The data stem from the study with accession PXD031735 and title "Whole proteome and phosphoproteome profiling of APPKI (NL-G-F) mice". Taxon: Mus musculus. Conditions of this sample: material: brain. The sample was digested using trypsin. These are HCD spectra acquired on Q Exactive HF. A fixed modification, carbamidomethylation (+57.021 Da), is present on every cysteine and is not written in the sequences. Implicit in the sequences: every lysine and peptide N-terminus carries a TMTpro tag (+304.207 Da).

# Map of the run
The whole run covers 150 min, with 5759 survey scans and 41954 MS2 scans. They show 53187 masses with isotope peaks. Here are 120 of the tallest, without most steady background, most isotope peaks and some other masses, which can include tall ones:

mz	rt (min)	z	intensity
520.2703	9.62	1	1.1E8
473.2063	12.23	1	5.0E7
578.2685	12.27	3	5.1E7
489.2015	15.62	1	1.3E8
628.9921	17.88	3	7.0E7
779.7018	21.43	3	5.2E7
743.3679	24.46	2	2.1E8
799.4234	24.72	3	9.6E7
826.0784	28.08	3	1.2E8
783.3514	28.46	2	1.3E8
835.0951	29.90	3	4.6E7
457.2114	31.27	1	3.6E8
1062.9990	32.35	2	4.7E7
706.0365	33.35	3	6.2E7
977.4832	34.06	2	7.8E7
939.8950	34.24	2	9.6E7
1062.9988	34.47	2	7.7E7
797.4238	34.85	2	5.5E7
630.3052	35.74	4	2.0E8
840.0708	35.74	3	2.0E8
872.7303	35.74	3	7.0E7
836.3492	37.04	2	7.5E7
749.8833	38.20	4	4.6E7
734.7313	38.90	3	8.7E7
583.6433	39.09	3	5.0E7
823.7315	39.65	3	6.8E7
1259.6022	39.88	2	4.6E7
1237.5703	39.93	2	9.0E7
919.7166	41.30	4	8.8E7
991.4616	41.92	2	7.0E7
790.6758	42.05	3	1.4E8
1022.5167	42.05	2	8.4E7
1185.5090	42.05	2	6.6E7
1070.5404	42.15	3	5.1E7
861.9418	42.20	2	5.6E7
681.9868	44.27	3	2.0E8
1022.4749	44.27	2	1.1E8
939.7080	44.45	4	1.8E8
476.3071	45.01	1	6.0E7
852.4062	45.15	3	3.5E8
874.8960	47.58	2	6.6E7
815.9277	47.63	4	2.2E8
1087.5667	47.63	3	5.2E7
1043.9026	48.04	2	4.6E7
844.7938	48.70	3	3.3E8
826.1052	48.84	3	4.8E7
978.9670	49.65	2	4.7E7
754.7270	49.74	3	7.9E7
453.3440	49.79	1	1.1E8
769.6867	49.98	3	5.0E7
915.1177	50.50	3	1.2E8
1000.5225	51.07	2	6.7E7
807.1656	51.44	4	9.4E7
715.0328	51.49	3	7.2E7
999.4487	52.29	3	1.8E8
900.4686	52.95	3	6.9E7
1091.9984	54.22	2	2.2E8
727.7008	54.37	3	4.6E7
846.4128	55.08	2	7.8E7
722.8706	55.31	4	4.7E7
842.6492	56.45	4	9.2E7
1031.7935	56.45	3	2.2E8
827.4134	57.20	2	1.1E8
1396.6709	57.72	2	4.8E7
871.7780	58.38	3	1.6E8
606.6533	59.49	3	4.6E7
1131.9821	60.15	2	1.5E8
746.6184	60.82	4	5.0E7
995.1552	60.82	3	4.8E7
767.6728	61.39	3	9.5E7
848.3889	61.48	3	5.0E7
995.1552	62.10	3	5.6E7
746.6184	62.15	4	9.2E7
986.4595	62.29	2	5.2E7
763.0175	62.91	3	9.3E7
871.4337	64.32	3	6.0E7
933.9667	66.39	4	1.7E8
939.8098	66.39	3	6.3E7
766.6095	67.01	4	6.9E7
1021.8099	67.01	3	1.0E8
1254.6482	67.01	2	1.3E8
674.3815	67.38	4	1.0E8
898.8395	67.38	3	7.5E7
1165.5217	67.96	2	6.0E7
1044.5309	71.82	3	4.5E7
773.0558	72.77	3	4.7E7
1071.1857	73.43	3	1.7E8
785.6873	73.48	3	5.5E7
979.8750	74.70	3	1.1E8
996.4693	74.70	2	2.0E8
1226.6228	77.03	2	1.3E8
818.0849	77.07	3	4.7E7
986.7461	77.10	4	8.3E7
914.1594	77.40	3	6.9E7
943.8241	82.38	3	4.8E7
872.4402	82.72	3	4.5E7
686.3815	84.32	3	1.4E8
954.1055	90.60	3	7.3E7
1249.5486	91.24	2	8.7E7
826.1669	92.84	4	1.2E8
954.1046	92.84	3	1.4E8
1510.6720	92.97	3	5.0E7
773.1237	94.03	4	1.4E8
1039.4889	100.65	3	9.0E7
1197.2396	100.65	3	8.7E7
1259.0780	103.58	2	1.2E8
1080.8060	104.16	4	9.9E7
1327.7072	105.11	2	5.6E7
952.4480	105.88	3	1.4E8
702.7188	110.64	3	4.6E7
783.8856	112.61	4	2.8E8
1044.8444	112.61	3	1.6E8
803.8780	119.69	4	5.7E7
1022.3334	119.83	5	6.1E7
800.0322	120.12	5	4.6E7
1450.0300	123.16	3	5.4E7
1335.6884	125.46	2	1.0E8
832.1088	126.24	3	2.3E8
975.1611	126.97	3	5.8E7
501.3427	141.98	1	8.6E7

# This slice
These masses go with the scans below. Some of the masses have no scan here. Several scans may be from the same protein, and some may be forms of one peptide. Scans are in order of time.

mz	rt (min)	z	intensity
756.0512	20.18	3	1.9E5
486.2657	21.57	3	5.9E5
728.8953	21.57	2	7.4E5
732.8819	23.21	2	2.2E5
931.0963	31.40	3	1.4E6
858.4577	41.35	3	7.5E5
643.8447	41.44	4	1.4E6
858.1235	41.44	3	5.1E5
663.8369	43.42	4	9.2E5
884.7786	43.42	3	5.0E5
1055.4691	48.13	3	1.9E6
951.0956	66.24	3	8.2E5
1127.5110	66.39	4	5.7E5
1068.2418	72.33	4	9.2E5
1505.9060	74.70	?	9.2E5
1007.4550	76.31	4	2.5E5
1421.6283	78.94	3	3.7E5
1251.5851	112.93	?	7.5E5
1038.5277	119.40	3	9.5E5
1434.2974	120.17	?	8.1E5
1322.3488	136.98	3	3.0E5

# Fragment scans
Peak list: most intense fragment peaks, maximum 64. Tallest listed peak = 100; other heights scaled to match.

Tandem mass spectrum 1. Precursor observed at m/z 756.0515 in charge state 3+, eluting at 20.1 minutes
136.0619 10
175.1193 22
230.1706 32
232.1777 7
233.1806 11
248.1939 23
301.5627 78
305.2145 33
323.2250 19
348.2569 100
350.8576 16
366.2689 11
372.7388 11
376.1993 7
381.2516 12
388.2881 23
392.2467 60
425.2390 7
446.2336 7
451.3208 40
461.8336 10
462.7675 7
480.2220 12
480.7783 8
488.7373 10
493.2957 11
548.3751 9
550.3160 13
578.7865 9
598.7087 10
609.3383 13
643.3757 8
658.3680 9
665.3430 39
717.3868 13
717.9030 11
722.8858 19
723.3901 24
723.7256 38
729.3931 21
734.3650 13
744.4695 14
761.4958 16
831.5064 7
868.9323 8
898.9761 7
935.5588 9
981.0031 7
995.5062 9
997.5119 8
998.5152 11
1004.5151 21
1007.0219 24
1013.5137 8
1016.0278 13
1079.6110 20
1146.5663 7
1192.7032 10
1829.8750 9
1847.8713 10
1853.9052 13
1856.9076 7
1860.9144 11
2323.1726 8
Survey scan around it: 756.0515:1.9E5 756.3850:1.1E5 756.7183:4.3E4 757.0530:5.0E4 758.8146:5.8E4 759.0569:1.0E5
Peak identities:
* 392.2467 = b(1)+
* 451.3208 = y(1)+
* 665.3430 = b(4)+
* 723.7256 = precursor-H3PO4+++ iso1
* 305.2145 = intact tag
* 723.3901 = precursor-H3PO4+++
* 1079.6110 = y(8)+
* 761.4958 = y(4)+
* 744.4695 = y(4)-NH3+
* 734.3650 = b(5)-H3PO4+
* 550.3160 = b(3)+
* 381.2516 = y(4)++
* 493.2957 = b(2)+
* 717.9030 = y(11)++
* 372.7388 = y(4)-NH3++
* 1192.7032 = y(9)+
* 935.5588 = y(6)+
* 1146.5663 = b(9)-H3PO4+
* 831.5064 = y(5)-NH3+
Hits:
  STGDS[+79.9663]QNLGSSSPGRK (0.99)

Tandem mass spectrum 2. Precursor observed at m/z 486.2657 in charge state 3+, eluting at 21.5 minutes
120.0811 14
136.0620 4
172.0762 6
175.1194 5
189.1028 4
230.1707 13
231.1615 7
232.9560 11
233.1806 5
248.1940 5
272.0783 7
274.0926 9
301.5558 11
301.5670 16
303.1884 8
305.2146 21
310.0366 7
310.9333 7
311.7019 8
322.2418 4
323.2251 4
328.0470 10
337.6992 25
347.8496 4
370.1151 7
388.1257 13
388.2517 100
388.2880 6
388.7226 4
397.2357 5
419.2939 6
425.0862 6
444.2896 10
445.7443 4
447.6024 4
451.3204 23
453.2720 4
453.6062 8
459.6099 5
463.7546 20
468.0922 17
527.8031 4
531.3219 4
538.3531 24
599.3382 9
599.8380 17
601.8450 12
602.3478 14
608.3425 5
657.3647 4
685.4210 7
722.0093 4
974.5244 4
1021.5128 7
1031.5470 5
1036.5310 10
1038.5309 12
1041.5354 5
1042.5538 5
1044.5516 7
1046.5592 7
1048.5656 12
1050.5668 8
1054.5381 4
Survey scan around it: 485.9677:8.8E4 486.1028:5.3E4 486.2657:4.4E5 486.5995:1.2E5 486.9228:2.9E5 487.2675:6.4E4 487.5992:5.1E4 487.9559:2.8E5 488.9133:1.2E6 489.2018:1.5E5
Peak identities:
* 337.6992 = b(4)-H3PO4++
* 538.3531 = y(2)+
* 451.3204 = y(1)+
* 305.2146 = intact tag
* 120.0811 = immonium F
* 453.6062 = precursor-H3PO4+++
* 303.1884 = b(3)++
* 685.4210 = y(3)+
* 231.1615 = b(1)++
* 531.3219 = b(2)-NH3+
Hits:
  RSGS[+79.9663]FSK (0.95)

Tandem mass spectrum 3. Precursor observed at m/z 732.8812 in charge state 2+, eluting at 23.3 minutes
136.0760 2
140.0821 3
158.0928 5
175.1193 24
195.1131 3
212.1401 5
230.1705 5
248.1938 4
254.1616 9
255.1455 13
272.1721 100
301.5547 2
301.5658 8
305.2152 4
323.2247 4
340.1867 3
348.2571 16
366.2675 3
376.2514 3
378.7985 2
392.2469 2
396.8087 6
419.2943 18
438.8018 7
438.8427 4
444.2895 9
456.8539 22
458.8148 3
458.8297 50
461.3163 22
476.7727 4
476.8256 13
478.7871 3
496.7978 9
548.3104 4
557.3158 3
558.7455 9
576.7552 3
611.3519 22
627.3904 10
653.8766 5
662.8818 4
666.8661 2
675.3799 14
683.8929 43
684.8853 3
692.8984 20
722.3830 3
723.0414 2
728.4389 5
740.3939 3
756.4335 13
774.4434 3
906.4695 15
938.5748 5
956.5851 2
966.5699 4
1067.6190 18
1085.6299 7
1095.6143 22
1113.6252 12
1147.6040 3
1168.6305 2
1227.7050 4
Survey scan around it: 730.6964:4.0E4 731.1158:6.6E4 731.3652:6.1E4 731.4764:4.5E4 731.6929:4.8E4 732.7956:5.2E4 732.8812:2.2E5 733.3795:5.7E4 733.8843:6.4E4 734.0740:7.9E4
Peak identities:
* 272.1721 = y(2)+
* 683.8929 = precursor-H3PO4++
* 175.1193 = y(1)+
* 461.3163 = b(1)+
* 1095.6143 = b(7)-H3PO4+
* 611.3519 = y(5)+
* 906.4695 = y(8)-H3PO4+
* 255.1455 = y(2)-NH3+
* 756.4335 = b(4)-H3PO4+
* 627.3904 = b(3)-H3PO4+
* 254.1616 = y(2)-H2O+
* 158.0928 = y(1)-NH3+
* 305.2152 = intact tag
* 966.5699 = b(6)-H3PO4+
* 548.3104 = b(7)-H3PO4++
* 340.1867 = internal EPL
* 722.3830 = y(6)-H2O+
* 740.3939 = y(6)+
Hits:
  RPS[+79.9663]EPLEPR (0.99)

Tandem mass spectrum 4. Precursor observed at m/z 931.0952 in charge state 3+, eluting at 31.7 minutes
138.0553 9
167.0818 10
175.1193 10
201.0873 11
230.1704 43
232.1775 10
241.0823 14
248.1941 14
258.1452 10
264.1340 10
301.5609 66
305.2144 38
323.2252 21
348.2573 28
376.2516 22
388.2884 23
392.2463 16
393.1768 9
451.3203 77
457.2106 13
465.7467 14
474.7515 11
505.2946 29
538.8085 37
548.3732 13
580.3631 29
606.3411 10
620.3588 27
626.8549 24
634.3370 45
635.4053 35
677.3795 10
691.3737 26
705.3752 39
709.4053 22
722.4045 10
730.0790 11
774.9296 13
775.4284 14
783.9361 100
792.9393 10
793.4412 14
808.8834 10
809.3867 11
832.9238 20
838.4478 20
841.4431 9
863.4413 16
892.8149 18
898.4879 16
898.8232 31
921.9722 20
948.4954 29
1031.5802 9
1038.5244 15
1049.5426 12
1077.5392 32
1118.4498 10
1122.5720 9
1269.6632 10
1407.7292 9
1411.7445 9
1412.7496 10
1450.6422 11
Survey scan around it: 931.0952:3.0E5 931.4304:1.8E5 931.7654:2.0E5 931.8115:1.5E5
Peak identities: no ion series assigned
Hits: unknown

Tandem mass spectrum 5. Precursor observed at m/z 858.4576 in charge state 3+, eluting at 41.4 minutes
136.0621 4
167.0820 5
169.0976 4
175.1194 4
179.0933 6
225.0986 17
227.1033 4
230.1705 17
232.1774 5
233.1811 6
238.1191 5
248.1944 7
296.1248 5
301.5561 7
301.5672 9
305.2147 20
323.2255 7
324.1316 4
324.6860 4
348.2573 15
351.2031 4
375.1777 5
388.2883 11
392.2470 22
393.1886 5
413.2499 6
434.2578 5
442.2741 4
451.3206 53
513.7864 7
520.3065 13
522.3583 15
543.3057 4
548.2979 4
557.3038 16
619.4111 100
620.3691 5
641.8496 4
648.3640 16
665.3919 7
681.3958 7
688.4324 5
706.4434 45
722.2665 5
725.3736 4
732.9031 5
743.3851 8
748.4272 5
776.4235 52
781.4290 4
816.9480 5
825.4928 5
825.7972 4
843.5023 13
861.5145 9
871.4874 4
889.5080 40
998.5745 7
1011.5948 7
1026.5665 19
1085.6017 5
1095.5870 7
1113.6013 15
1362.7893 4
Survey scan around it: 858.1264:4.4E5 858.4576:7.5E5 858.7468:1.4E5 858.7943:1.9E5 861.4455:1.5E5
Peak identities:
* 619.4111 = y(3)+
* 451.3206 = y(1)+
* 776.4235 = b(4)+
* 706.4434 = y(4)+
* 889.5080 = b(5)+
* 392.2470 = b(1)+
* 305.2147 = intact tag
* 1026.5665 = b(6)+
* 225.0986 = internal HS
* 557.3038 = b(7)++
* 648.3640 = b(3)+
* 1113.6013 = b(7)+
* 522.3583 = y(2)+
* 843.5023 = y(5)+
* 520.3065 = b(2)+
* 861.5145 = a(5)+
* 681.3958 = y(11)-H3PO4++
* 513.7864 = b(6)++
* 1011.5948 = y(7)+
* 998.5745 = a(6)+
* 1095.5870 = b(7)-H2O+
* 413.2499 = y(5)-H2O++
* 825.4928 = y(5)-H2O+
* 1085.6017 = a(7)+
* 748.4272 = a(4)+
* 393.1886 = internal HSPA
* 688.4324 = y(4)-H2O+
* 620.3691 = a(3)+
* 169.0976 = internal PA
* 548.2979 = b(7)-H2O++
Hits:
  SQQQLHSPALS[+79.9663]PAHSPAK isolated at M+1 (0.98)

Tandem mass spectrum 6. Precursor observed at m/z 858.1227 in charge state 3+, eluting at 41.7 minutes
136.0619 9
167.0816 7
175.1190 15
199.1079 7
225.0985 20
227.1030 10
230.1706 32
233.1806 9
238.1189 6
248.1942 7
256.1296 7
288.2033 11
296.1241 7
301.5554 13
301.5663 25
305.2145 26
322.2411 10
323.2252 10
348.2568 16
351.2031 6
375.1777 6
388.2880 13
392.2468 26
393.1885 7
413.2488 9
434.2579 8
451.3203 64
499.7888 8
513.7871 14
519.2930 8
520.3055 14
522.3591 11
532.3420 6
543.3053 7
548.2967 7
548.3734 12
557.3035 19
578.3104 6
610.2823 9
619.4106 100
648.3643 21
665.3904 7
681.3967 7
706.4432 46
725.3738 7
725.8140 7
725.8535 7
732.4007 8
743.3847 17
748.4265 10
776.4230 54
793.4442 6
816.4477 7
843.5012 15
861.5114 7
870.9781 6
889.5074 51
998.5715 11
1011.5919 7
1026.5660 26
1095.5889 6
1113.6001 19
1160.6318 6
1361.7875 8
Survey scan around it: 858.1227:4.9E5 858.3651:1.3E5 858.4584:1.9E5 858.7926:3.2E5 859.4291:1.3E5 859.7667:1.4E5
Peak identities:
* 619.4106 = y(3)+
* 451.3203 = y(1)+
* 776.4230 = b(4)+
* 889.5074 = b(5)+
* 706.4432 = y(4)+
* 392.2468 = b(1)+
* 1026.5660 = b(6)+
* 305.2145 = intact tag
* 648.3643 = b(3)+
* 225.0985 = internal HS
* 557.3035 = b(7)++
* 1113.6001 = b(7)+
* 843.5012 = y(5)+
* 520.3055 = b(2)+
* 513.7871 = b(6)++
* 522.3591 = y(2)+
* 998.5715 = a(6)+
* 748.4265 = a(4)+
* 413.2488 = y(5)-H2O++
* 732.4007 = b(11)-H3PO4++
* 1361.7875 = y(11)-H3PO4+
* 861.5114 = a(5)+
* 256.1296 = internal SPA
* 681.3967 = y(11)-H3PO4++
* 548.2967 = b(7)-H2O++
* 816.4477 = b(13)-H3PO4++
* 1011.5919 = y(7)+
* 393.1885 = internal HSPA
* 238.1189 = internal SPA-H2O
* 793.4442 = y(13)-H3PO4++
* 1095.5889 = b(7)-H2O+
Hits:
  SQQQLHSPALS[+79.9663]PAHSPAK (0.99)

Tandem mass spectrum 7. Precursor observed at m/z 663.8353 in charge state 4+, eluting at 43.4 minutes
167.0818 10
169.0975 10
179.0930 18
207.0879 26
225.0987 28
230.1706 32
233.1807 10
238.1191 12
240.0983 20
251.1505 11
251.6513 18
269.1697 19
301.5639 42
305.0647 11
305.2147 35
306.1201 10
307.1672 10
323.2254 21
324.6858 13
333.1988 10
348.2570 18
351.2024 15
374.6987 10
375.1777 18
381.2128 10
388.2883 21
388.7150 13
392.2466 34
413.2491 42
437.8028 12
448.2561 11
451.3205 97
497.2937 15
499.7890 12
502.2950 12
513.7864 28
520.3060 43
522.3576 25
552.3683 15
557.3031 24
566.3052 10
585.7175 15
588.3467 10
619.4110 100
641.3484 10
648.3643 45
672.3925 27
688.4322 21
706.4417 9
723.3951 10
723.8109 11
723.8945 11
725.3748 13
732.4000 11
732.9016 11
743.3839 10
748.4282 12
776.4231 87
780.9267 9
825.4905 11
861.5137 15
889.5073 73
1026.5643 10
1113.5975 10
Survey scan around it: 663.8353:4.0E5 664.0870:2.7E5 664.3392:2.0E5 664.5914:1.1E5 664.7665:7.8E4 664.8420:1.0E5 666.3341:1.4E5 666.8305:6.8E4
Against scan 6, the neutral mass is about 79.97 Da heavier. The peaks in common include that scan's b(5)+, b(6)+, b(6)++, b(7)+, b(7)++, y(1)+, y(2)+ and y(3)+.
Peak identities:
* 619.4110 = y(3)+
* 451.3205 = y(1)+
* 776.4231 = b(4)+
* 889.5073 = b(5)+
* 648.3643 = b(3)+
* 520.3060 = b(2)+
* 413.2491 = y(5)-H3PO4++
* 305.2147 = intact tag
* 392.2466 = b(1)+
* 225.0987 = internal HS
* 513.7864 = b(6)++
* 207.0879 = internal HS-H2O
* 522.3576 = y(2)+
* 557.3031 = b(7)++
* 688.4322 = y(4)-H3PO4+
* 497.2937 = y(7)-H3PO4++
* 861.5137 = a(5)+
* 502.2950 = b(2)-H2O+
* 748.4282 = a(4)+
* 732.9016 = b(11)-H3PO4++ iso1
* 305.0647 = internal HS[+79.9663]
* 732.4000 = b(11)-H3PO4++
* 251.1505 = internal LH
* 825.4905 = y(5)-H3PO4+
* 1026.5643 = b(6)+
* 169.0975 = internal PA
* 1113.5975 = b(7)+
* 641.3484 = b(9)++
* 780.9267 = b(12)-H3PO4++
Hits:
  SQQQLHSPALS[+79.9663]PAHS[+79.9663]PAK (0.99)

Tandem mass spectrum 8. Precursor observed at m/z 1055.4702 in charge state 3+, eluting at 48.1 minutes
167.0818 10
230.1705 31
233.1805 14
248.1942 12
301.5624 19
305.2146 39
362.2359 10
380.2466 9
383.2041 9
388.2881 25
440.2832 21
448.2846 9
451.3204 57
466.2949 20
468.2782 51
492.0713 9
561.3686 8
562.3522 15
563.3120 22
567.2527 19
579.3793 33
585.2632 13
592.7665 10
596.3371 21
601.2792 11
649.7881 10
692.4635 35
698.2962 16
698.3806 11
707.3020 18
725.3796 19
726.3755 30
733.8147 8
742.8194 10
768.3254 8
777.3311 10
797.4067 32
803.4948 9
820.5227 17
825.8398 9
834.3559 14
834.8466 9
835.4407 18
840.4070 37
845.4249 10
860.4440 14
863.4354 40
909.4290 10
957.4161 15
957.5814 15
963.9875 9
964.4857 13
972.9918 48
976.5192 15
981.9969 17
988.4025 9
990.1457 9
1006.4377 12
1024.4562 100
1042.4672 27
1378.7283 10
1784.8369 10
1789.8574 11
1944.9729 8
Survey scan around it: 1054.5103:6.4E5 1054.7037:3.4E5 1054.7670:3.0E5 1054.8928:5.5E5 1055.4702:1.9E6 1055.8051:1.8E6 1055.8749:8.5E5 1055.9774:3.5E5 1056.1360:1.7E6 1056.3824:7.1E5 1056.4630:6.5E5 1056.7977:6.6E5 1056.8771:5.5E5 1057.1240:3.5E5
Peak identities:
* 1024.4562 = b(6)-H3PO4+
* 451.3204 = y(1)+
* 468.2782 = b(1)+
* 972.9918 = y(13)-H3PO4++
* 305.2146 = intact tag
* 840.4070 = b(4)+
* 692.4635 = y(3)+
* 579.3793 = y(2)+
* 596.3371 = b(2)+
* 440.2832 = a(1)+
* 725.3796 = b(3)+
* 820.5227 = y(4)+
* 562.3522 = y(2)-NH3+
* 957.5814 = y(5)+
* 909.4290 = b(5)-H3PO4+
* 1378.7283 = y(8)+
* 803.4948 = y(4)-NH3+
* 383.2041 = internal PER
* 561.3686 = y(2)-H2O+
* 1944.9729 = y(13)-H3PO4+
Hits:
  YQEDS[+79.9663]DPERS[+79.9663]DYEEHQLQK (0.90)

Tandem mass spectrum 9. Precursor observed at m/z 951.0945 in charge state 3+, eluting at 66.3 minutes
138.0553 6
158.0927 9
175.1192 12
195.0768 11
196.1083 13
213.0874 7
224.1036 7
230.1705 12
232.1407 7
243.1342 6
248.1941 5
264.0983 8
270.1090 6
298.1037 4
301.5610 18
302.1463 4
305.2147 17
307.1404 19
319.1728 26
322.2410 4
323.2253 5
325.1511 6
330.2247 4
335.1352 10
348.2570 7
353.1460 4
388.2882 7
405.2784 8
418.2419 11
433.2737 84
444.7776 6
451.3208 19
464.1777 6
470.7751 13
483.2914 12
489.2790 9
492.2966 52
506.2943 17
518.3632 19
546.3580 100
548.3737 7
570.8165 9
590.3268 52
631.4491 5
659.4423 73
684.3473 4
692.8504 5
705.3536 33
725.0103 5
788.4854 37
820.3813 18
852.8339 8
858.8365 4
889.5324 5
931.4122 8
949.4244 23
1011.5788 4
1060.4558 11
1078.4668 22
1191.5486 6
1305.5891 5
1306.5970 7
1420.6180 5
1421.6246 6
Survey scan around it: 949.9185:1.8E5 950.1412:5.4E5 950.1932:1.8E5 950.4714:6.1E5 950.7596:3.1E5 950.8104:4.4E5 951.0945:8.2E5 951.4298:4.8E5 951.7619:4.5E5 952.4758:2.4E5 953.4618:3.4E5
Peak identities:
* 546.3580 = b(2)+
* 433.2737 = b(1)+
* 659.4423 = b(3)+
* 590.3268 = y(6)+
* 788.4854 = b(4)+
* 705.3536 = y(7)+
* 319.1728 = y(3)+
* 949.4244 = y(9)+
* 1078.4668 = y(10)+
* 518.3632 = a(2)+
* 820.3813 = y(8)+
* 305.2147 = intact tag
* 175.1192 = y(1)+
* 418.2419 = y(4)+
* 1060.4558 = y(10)-H2O+
* 489.2790 = y(5)+
* 158.0927 = y(1)-NH3+
* 931.4122 = y(9)-H2O+
* 405.2784 = a(1)+
* 1306.5970 = y(12)+ iso1
* 232.1407 = y(2)+
* 1191.5486 = y(11)+
* 243.1342 = internal LE
* 1421.6246 = y(13)+ iso1
* 631.4491 = a(3)+
* 1305.5891 = y(12)+
* 1420.6180 = y(13)+
* 302.1463 = y(3)-NH3+
Hits:
  QILEM[+15.9949]S[+79.9663]AEEDNLEEDDTAVSGR (0.99)

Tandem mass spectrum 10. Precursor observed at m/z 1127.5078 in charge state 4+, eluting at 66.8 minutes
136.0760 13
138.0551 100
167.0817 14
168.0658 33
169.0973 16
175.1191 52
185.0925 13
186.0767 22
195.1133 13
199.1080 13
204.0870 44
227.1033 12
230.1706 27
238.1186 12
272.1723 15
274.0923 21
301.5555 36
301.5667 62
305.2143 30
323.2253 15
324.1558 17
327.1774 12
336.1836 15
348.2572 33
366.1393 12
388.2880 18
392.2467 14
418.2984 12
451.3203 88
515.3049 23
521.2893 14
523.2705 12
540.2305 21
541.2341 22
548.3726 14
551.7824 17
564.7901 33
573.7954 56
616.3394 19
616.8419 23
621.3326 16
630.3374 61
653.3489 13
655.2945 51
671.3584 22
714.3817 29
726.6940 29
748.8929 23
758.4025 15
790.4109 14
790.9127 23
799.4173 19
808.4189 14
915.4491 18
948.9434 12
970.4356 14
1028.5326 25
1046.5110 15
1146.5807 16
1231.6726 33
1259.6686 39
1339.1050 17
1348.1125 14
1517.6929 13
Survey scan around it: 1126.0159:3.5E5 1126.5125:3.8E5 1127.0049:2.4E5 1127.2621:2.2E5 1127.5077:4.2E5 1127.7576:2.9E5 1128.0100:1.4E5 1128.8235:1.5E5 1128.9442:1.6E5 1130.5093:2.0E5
Peak identities:
* 630.3374 = b(9)++
* 573.7954 = b(8)++
* 175.1191 = y(1)+
* 1259.6686 = b(9)+
* 1231.6726 = a(9)+
* 564.7901 = b(8)-H2O++
* 305.2143 = intact tag
* 714.3817 = b(11)++
* 515.3049 = y(4)+
* 748.8929 = b(12)-H2O++
* 671.3584 = y(6)-H3PO4+
* 799.4173 = b(13)-H2O++
* 1146.5807 = b(8)+
* 621.3326 = b(9)-H2O++
* 336.1836 = y(6)-H3PO4++
* 392.2467 = b(1)+
* 808.4189 = b(13)++
* 136.0760 = immonium Y
* 523.2705 = b(7)++
Hits:
  SRGEHSSTLPASTPSYTSGTS[+79.9663]PTSLSSLEEDSDSS[+79.9663]PSRR isolated at M+2 (0.35)
  SRGEHSSTLPASTPSYTSGTS[+79.9663]PTSLSSLEEDSDS[+79.9663]SPSRR isolated at M+2 (0.10)
  SRGEHSSTLPASTPSYTSGT[+79.9663]SPTSLSSLEEDSDSS[+79.9663]PSRR isolated at M+2 (0.05)

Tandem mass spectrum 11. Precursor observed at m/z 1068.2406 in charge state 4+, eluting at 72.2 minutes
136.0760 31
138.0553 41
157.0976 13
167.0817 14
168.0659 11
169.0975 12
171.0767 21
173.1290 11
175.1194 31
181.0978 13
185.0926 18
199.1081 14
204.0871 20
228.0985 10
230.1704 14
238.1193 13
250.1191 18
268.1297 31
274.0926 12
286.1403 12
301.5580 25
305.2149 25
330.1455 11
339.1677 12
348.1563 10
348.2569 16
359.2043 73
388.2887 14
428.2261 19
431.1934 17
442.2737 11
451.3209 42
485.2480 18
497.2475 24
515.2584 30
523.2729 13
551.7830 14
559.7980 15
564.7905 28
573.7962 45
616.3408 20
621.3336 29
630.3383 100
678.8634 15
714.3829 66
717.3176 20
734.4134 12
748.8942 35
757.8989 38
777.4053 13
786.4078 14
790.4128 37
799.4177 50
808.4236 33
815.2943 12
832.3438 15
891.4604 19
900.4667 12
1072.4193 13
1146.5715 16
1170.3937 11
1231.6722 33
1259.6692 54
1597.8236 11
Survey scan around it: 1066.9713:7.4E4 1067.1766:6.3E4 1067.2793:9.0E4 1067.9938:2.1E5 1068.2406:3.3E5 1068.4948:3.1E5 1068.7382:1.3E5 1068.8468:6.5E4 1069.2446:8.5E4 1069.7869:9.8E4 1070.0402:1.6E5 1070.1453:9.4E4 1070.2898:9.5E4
Peak identities:
* 630.3383 = b(9)++
* 359.2043 = y(3)+
* 714.3829 = b(11)++
* 1259.6692 = b(9)+
* 799.4177 = b(13)-H2O++
* 573.7962 = b(8)++
* 757.8989 = b(12)++
* 748.8942 = b(12)-H2O++
* 808.4236 = b(13)++
* 1231.6722 = a(9)+
* 175.1194 = y(1)+
* 136.0760 = immonium Y
* 268.1297 = internal STP-H2O
* 515.2584 = y(5)-H3PO4+
* 621.3336 = b(9)-H2O++
* 564.7905 = b(8)-H2O++
* 305.2149 = intact tag
* 717.3176 = y(7)-H3PO4+
* 891.4604 = b(15)-H2O++
* 428.2261 = y(4)-H3PO4+
* 185.0926 = internal PS
* 678.8634 = b(10)++
* 832.3438 = y(8)-H3PO4+
* 167.0817 = internal PS-H2O
* 199.1081 = internal TP
* 523.2729 = b(7)++
* 157.0976 = internal PS-CO
* 181.0978 = internal TP-H2O
* 734.4134 = b(4)+
* 286.1403 = internal STP
* 169.0975 = internal PA
* 900.4667 = b(15)++
* 815.2943 = y(7)+
* 330.1455 = internal PSY-H2O
* 1597.8236 = b(13)-H2O+
* 1170.3937 = y(10)-H2O+
* 348.1563 = internal PSY
Hits:
  SRGEHSSTLPASTPSYTSGTSPTSLSSLEEDSDSS[+79.9663]PSR isolated at M+1 (0.85)

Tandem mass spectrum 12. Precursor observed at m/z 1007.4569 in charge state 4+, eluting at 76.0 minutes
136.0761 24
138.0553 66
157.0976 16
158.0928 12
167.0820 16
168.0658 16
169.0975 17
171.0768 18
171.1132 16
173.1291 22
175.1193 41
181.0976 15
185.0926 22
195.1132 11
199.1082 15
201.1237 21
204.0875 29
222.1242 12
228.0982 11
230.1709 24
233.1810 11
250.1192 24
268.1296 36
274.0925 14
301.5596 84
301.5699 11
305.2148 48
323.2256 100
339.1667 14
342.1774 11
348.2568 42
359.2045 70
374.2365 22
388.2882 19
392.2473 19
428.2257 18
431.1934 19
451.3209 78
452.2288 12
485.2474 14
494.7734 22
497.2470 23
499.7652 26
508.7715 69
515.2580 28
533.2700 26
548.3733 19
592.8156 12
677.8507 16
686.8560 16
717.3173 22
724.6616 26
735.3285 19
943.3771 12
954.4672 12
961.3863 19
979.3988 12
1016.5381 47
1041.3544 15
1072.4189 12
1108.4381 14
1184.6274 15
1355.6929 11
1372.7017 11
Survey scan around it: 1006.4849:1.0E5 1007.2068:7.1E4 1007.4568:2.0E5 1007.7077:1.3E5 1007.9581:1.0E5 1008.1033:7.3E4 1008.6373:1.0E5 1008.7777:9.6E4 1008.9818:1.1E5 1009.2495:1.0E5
Peak identities:
* 359.2045 = y(3)+
* 508.7715 = b(7)++
* 305.2148 = intact tag
* 1016.5381 = b(7)+
* 175.1193 = y(1)+
* 515.2580 = y(5)-H2O+
* 499.7652 = b(7)-H2O++
* 533.2700 = y(5)+
* 136.0761 = immonium Y
* 717.3173 = y(7)-H2O+
* 961.3863 = y(9)-H2O+
* 735.3285 = y(7)+
* 428.2257 = y(4)-H2O+
* 686.8560 = b(11)++
* 677.8507 = b(11)-H2O++
* 1184.6274 = b(9)+
* 1108.4381 = y(10)+
* 954.4672 = b(16)++
* 452.2288 = b(6)++
* 979.3988 = y(9)+
* 158.0928 = y(1)-NH3+
* 592.8156 = b(9)++
* 342.1774 = y(3)-NH3+
* 1372.7017 = b(11)+
Hits:
  GEHSSTLPASTPSYTSGTS[+79.9663]PTSLSSLEEDSDSSPSR isolated at M+1 (0.35)
  GEHSSTLPASTPSYTSGTSPTSLSS[+79.9663]LEEDSDSSPSR isolated at M+1 (0.15)
  GEHSSTLPASTPSYTSGTSPTSLS[+79.9663]SLEEDSDSSPSR isolated at M+1 (0.10)
  GEHSSTLPASTPSYTSGTSPTS[+79.9663]LSSLEEDSDSSPSR isolated at M+1 (0.10)

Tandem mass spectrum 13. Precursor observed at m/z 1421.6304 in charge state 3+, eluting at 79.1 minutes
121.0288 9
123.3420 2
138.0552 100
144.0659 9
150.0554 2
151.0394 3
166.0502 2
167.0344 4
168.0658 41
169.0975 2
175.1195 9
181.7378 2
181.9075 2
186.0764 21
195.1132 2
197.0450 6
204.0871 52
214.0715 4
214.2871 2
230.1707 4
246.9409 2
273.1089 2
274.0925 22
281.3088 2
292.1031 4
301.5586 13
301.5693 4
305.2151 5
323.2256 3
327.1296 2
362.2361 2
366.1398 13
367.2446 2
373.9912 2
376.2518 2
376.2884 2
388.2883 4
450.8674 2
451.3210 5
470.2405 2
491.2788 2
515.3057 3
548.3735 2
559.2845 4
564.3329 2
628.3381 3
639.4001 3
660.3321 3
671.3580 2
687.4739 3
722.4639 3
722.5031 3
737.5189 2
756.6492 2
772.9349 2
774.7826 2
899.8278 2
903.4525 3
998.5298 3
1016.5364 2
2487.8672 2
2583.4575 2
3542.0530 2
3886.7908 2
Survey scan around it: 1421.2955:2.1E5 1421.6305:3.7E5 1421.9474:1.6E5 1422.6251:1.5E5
Peak identities:
* 175.1195 = y(1)+
* 305.2151 = intact tag
* 628.3381 = b(3)+
* 515.3057 = y(4)+
* 903.4525 = b(6)+
* 998.5298 = b(7)-H2O+
* 362.2361 = b(1)+
* 1016.5364 = b(7)+
* 491.2788 = b(2)+
* 671.3580 = y(6)-H3PO4+
Hits:
  GEHSSTLPAST[+79.9663]PSYTSGTSPTSLSSLEEDSDSS[+79.9663]PSRR isolated at M+1 (0.25)
  GEHSSTLPAS[+79.9663]TPSYTSGTSPTSLSSLEEDSDSS[+79.9663]PSRR isolated at M+1 (0.10)
  GEHSSTLPAST[+79.9663]PSYTSGTSPTSLSSLEEDSDS[+79.9663]SPSRR isolated at M+1 (0.05)

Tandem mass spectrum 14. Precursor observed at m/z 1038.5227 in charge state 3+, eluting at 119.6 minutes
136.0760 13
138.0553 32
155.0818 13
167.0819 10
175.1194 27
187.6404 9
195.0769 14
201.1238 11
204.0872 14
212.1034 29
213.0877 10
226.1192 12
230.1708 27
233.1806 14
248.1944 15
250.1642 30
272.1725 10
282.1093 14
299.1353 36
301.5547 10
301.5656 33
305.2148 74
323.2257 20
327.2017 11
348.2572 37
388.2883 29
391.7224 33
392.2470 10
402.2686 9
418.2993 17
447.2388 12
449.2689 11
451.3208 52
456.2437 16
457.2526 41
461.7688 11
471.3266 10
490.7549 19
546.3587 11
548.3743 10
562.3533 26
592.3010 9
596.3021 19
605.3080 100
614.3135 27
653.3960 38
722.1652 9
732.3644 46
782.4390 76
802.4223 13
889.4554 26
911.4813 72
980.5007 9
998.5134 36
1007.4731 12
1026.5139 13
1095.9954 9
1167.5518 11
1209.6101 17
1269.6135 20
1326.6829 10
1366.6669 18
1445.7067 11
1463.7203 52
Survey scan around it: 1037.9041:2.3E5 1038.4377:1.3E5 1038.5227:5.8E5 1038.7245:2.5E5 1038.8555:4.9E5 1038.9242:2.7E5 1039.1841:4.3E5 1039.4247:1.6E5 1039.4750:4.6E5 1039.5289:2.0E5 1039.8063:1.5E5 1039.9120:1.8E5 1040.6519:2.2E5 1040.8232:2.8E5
Peak identities:
* 782.4390 = b(5)+
* 305.2148 = intact tag
* 911.4813 = b(6)+
* 1463.7203 = y(13)-H3PO4+
* 732.3644 = y(13)-H3PO4++
* 457.2526 = y(4)+
* 653.3960 = b(4)+
* 998.5134 = b(7)+
* 175.1194 = y(1)+
* 889.4554 = y(8)-H3PO4+
* 1269.6135 = y(11)-H3PO4+
* 1366.6669 = y(12)-H3PO4+
* 1209.6101 = b(9)-H2O+
* 1026.5139 = y(9)-H3PO4+
* 136.0760 = immonium Y
* 802.4223 = y(7)-H3PO4+
* 471.3266 = a(2)+
* 1326.6829 = b(10)+
* 980.5007 = b(7)-H2O+
* 402.2686 = b(1)+
Hits:
  PPPGEESQTVILPPGWHSYLS[+79.9663]PQGR (0.98)

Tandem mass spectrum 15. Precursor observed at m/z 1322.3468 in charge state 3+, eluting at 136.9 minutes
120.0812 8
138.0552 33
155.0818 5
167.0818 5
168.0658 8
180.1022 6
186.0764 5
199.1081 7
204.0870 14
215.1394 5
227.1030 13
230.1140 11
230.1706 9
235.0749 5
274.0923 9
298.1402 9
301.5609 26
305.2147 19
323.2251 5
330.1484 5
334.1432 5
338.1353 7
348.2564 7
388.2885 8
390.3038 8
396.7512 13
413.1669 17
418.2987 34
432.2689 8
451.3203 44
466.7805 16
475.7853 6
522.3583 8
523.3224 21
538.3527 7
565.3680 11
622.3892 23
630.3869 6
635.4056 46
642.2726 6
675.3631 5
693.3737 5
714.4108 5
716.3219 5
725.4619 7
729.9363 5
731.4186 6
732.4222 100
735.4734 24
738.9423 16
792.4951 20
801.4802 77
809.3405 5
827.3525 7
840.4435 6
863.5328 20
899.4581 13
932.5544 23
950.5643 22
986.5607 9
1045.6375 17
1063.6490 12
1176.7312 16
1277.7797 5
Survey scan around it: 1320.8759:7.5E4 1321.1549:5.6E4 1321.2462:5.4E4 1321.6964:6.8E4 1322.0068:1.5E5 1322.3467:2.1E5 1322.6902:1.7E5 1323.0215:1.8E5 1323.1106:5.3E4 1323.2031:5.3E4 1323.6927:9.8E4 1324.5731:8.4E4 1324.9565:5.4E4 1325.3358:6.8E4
Peak identities:
* 801.4802 = y(5)-H3PO4+
* 635.4056 = y(3)+
* 451.3203 = y(1)+
* 418.2987 = b(1)+
* 735.4734 = b(4)+
* 932.5544 = b(7)-H2O+
* 622.3892 = b(3)+
* 950.5643 = b(7)+
* 863.5328 = b(6)+
* 792.4951 = b(5)+
* 305.2147 = intact tag
* 1045.6375 = b(8)-H2O+
* 413.1669 = internal PEAD
* 1176.7312 = b(9)+
* 227.1030 = internal PE
* 899.4581 = y(5)+
* 1063.6490 = b(8)+
* 230.1140 = internal TQ
* 565.3680 = b(2)+
* 298.1402 = internal PEA
* 986.5607 = y(7)-H3PO4+
* 390.3038 = a(1)+
* 120.0812 = immonium F
* 199.1081 = internal PE-CO
* 538.3527 = y(2)+
* 642.2726 = internal PEADTQ
* 1277.7797 = b(10)+
* 334.1432 = internal M[+15.9949]SV
* 215.1394 = internal LT
* 235.0749 = internal M[+15.9949]S
Hits:
  LFGLGASLLTQASTLM[+15.9949]SVQPEADTQGQPS[+79.9663]PSK isolated at M+1 (0.75)
  LFGLGASLLTQASTLM[+15.9949]SVQ[+0.9840]PEADTQGQPS[+79.9663]PSK (0.05)
  LFGLGASLLTQASTLM[+15.9949]SVQPEADTQ[+0.9840]GQPS[+79.9663]PSK (0.05)

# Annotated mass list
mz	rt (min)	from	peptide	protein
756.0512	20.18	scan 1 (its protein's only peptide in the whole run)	STGDS[+79.9663]QNLGSSSPGRK	Gas7 (rests on one peptide)
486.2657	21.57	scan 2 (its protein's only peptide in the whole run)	RSGS[+79.9663]FSK	Klc1 (rests on one peptide)
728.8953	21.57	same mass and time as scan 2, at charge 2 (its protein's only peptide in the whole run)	RSGS[+79.9663]FSK	Klc1 (rests on one peptide)
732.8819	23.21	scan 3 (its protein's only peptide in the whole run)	RPS[+79.9663]EPLEPR	Rufy3 (or a close relative) (rests on one peptide)
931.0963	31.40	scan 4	unknown	-
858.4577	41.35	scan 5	SQQQLHSPALS[+79.9663]PAHSPAK isolated at M+1	Bsn
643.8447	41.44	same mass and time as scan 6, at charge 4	SQQQLHSPALS[+79.9663]PAHSPAK	Bsn
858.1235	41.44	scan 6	SQQQLHSPALS[+79.9663]PAHSPAK	Bsn
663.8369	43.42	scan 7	SQQQLHSPALS[+79.9663]PAHS[+79.9663]PAK	Bsn
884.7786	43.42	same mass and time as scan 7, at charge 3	SQQQLHSPALS[+79.9663]PAHS[+79.9663]PAK	Bsn
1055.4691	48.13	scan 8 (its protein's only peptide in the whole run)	YQEDS[+79.9663]DPERS[+79.9663]DYEEHQLQK	Alkbh5 (rests on one peptide)
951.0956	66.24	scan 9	QILEM[+15.9949]S[+79.9663]AEEDNLEEDDTAVSGR	Bsn
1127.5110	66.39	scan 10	SRGEHSSTLPASTPSYTSGTS[+79.9663]PTSLSSLEEDSDSS[+79.9663]PSRR isolated at M+2 (only a guess)	Bsn, if the peptide is right
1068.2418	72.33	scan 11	SRGEHSSTLPASTPSYTSGTSPTSLSSLEEDSDSS[+79.9663]PSR isolated at M+1	Bsn
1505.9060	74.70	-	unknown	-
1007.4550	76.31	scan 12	GEHSSTLPASTPSYTSGTS[+79.9663]PTSLSSLEEDSDSSPSR isolated at M+1 (only a guess)	Bsn, if the peptide is right
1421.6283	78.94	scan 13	GEHSSTLPAST[+79.9663]PSYTSGTSPTSLSSLEEDSDSS[+79.9663]PSRR isolated at M+1 (only a guess)	Bsn, if the peptide is right
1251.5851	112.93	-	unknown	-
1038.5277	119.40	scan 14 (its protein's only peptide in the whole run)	PPPGEESQTVILPPGWHSYLS[+79.9663]PQGR	Gas7 (rests on one peptide)
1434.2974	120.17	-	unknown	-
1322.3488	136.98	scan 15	LFGLGASLLTQASTLM[+15.9949]SVQPEADTQGQPS[+79.9663]PSK isolated at M+1 (uncertain)	Bsn

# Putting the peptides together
- Scans 1 and 14: 2 peptides of Growth arrest-specific protein 7 (Gas7, Q60780). These scans cover residues 13-37 and 97-112 of its 421 residues.
- Scans 5, 6, 7, 9, 11 and 15: 4 peptides of Protein bassoon (Bsn, O88737). These scans cover residues 235-252, 348-379, 860-881 and 985-1022 of its 3942 residues. Scans 10, 12 and 13 may belong here too.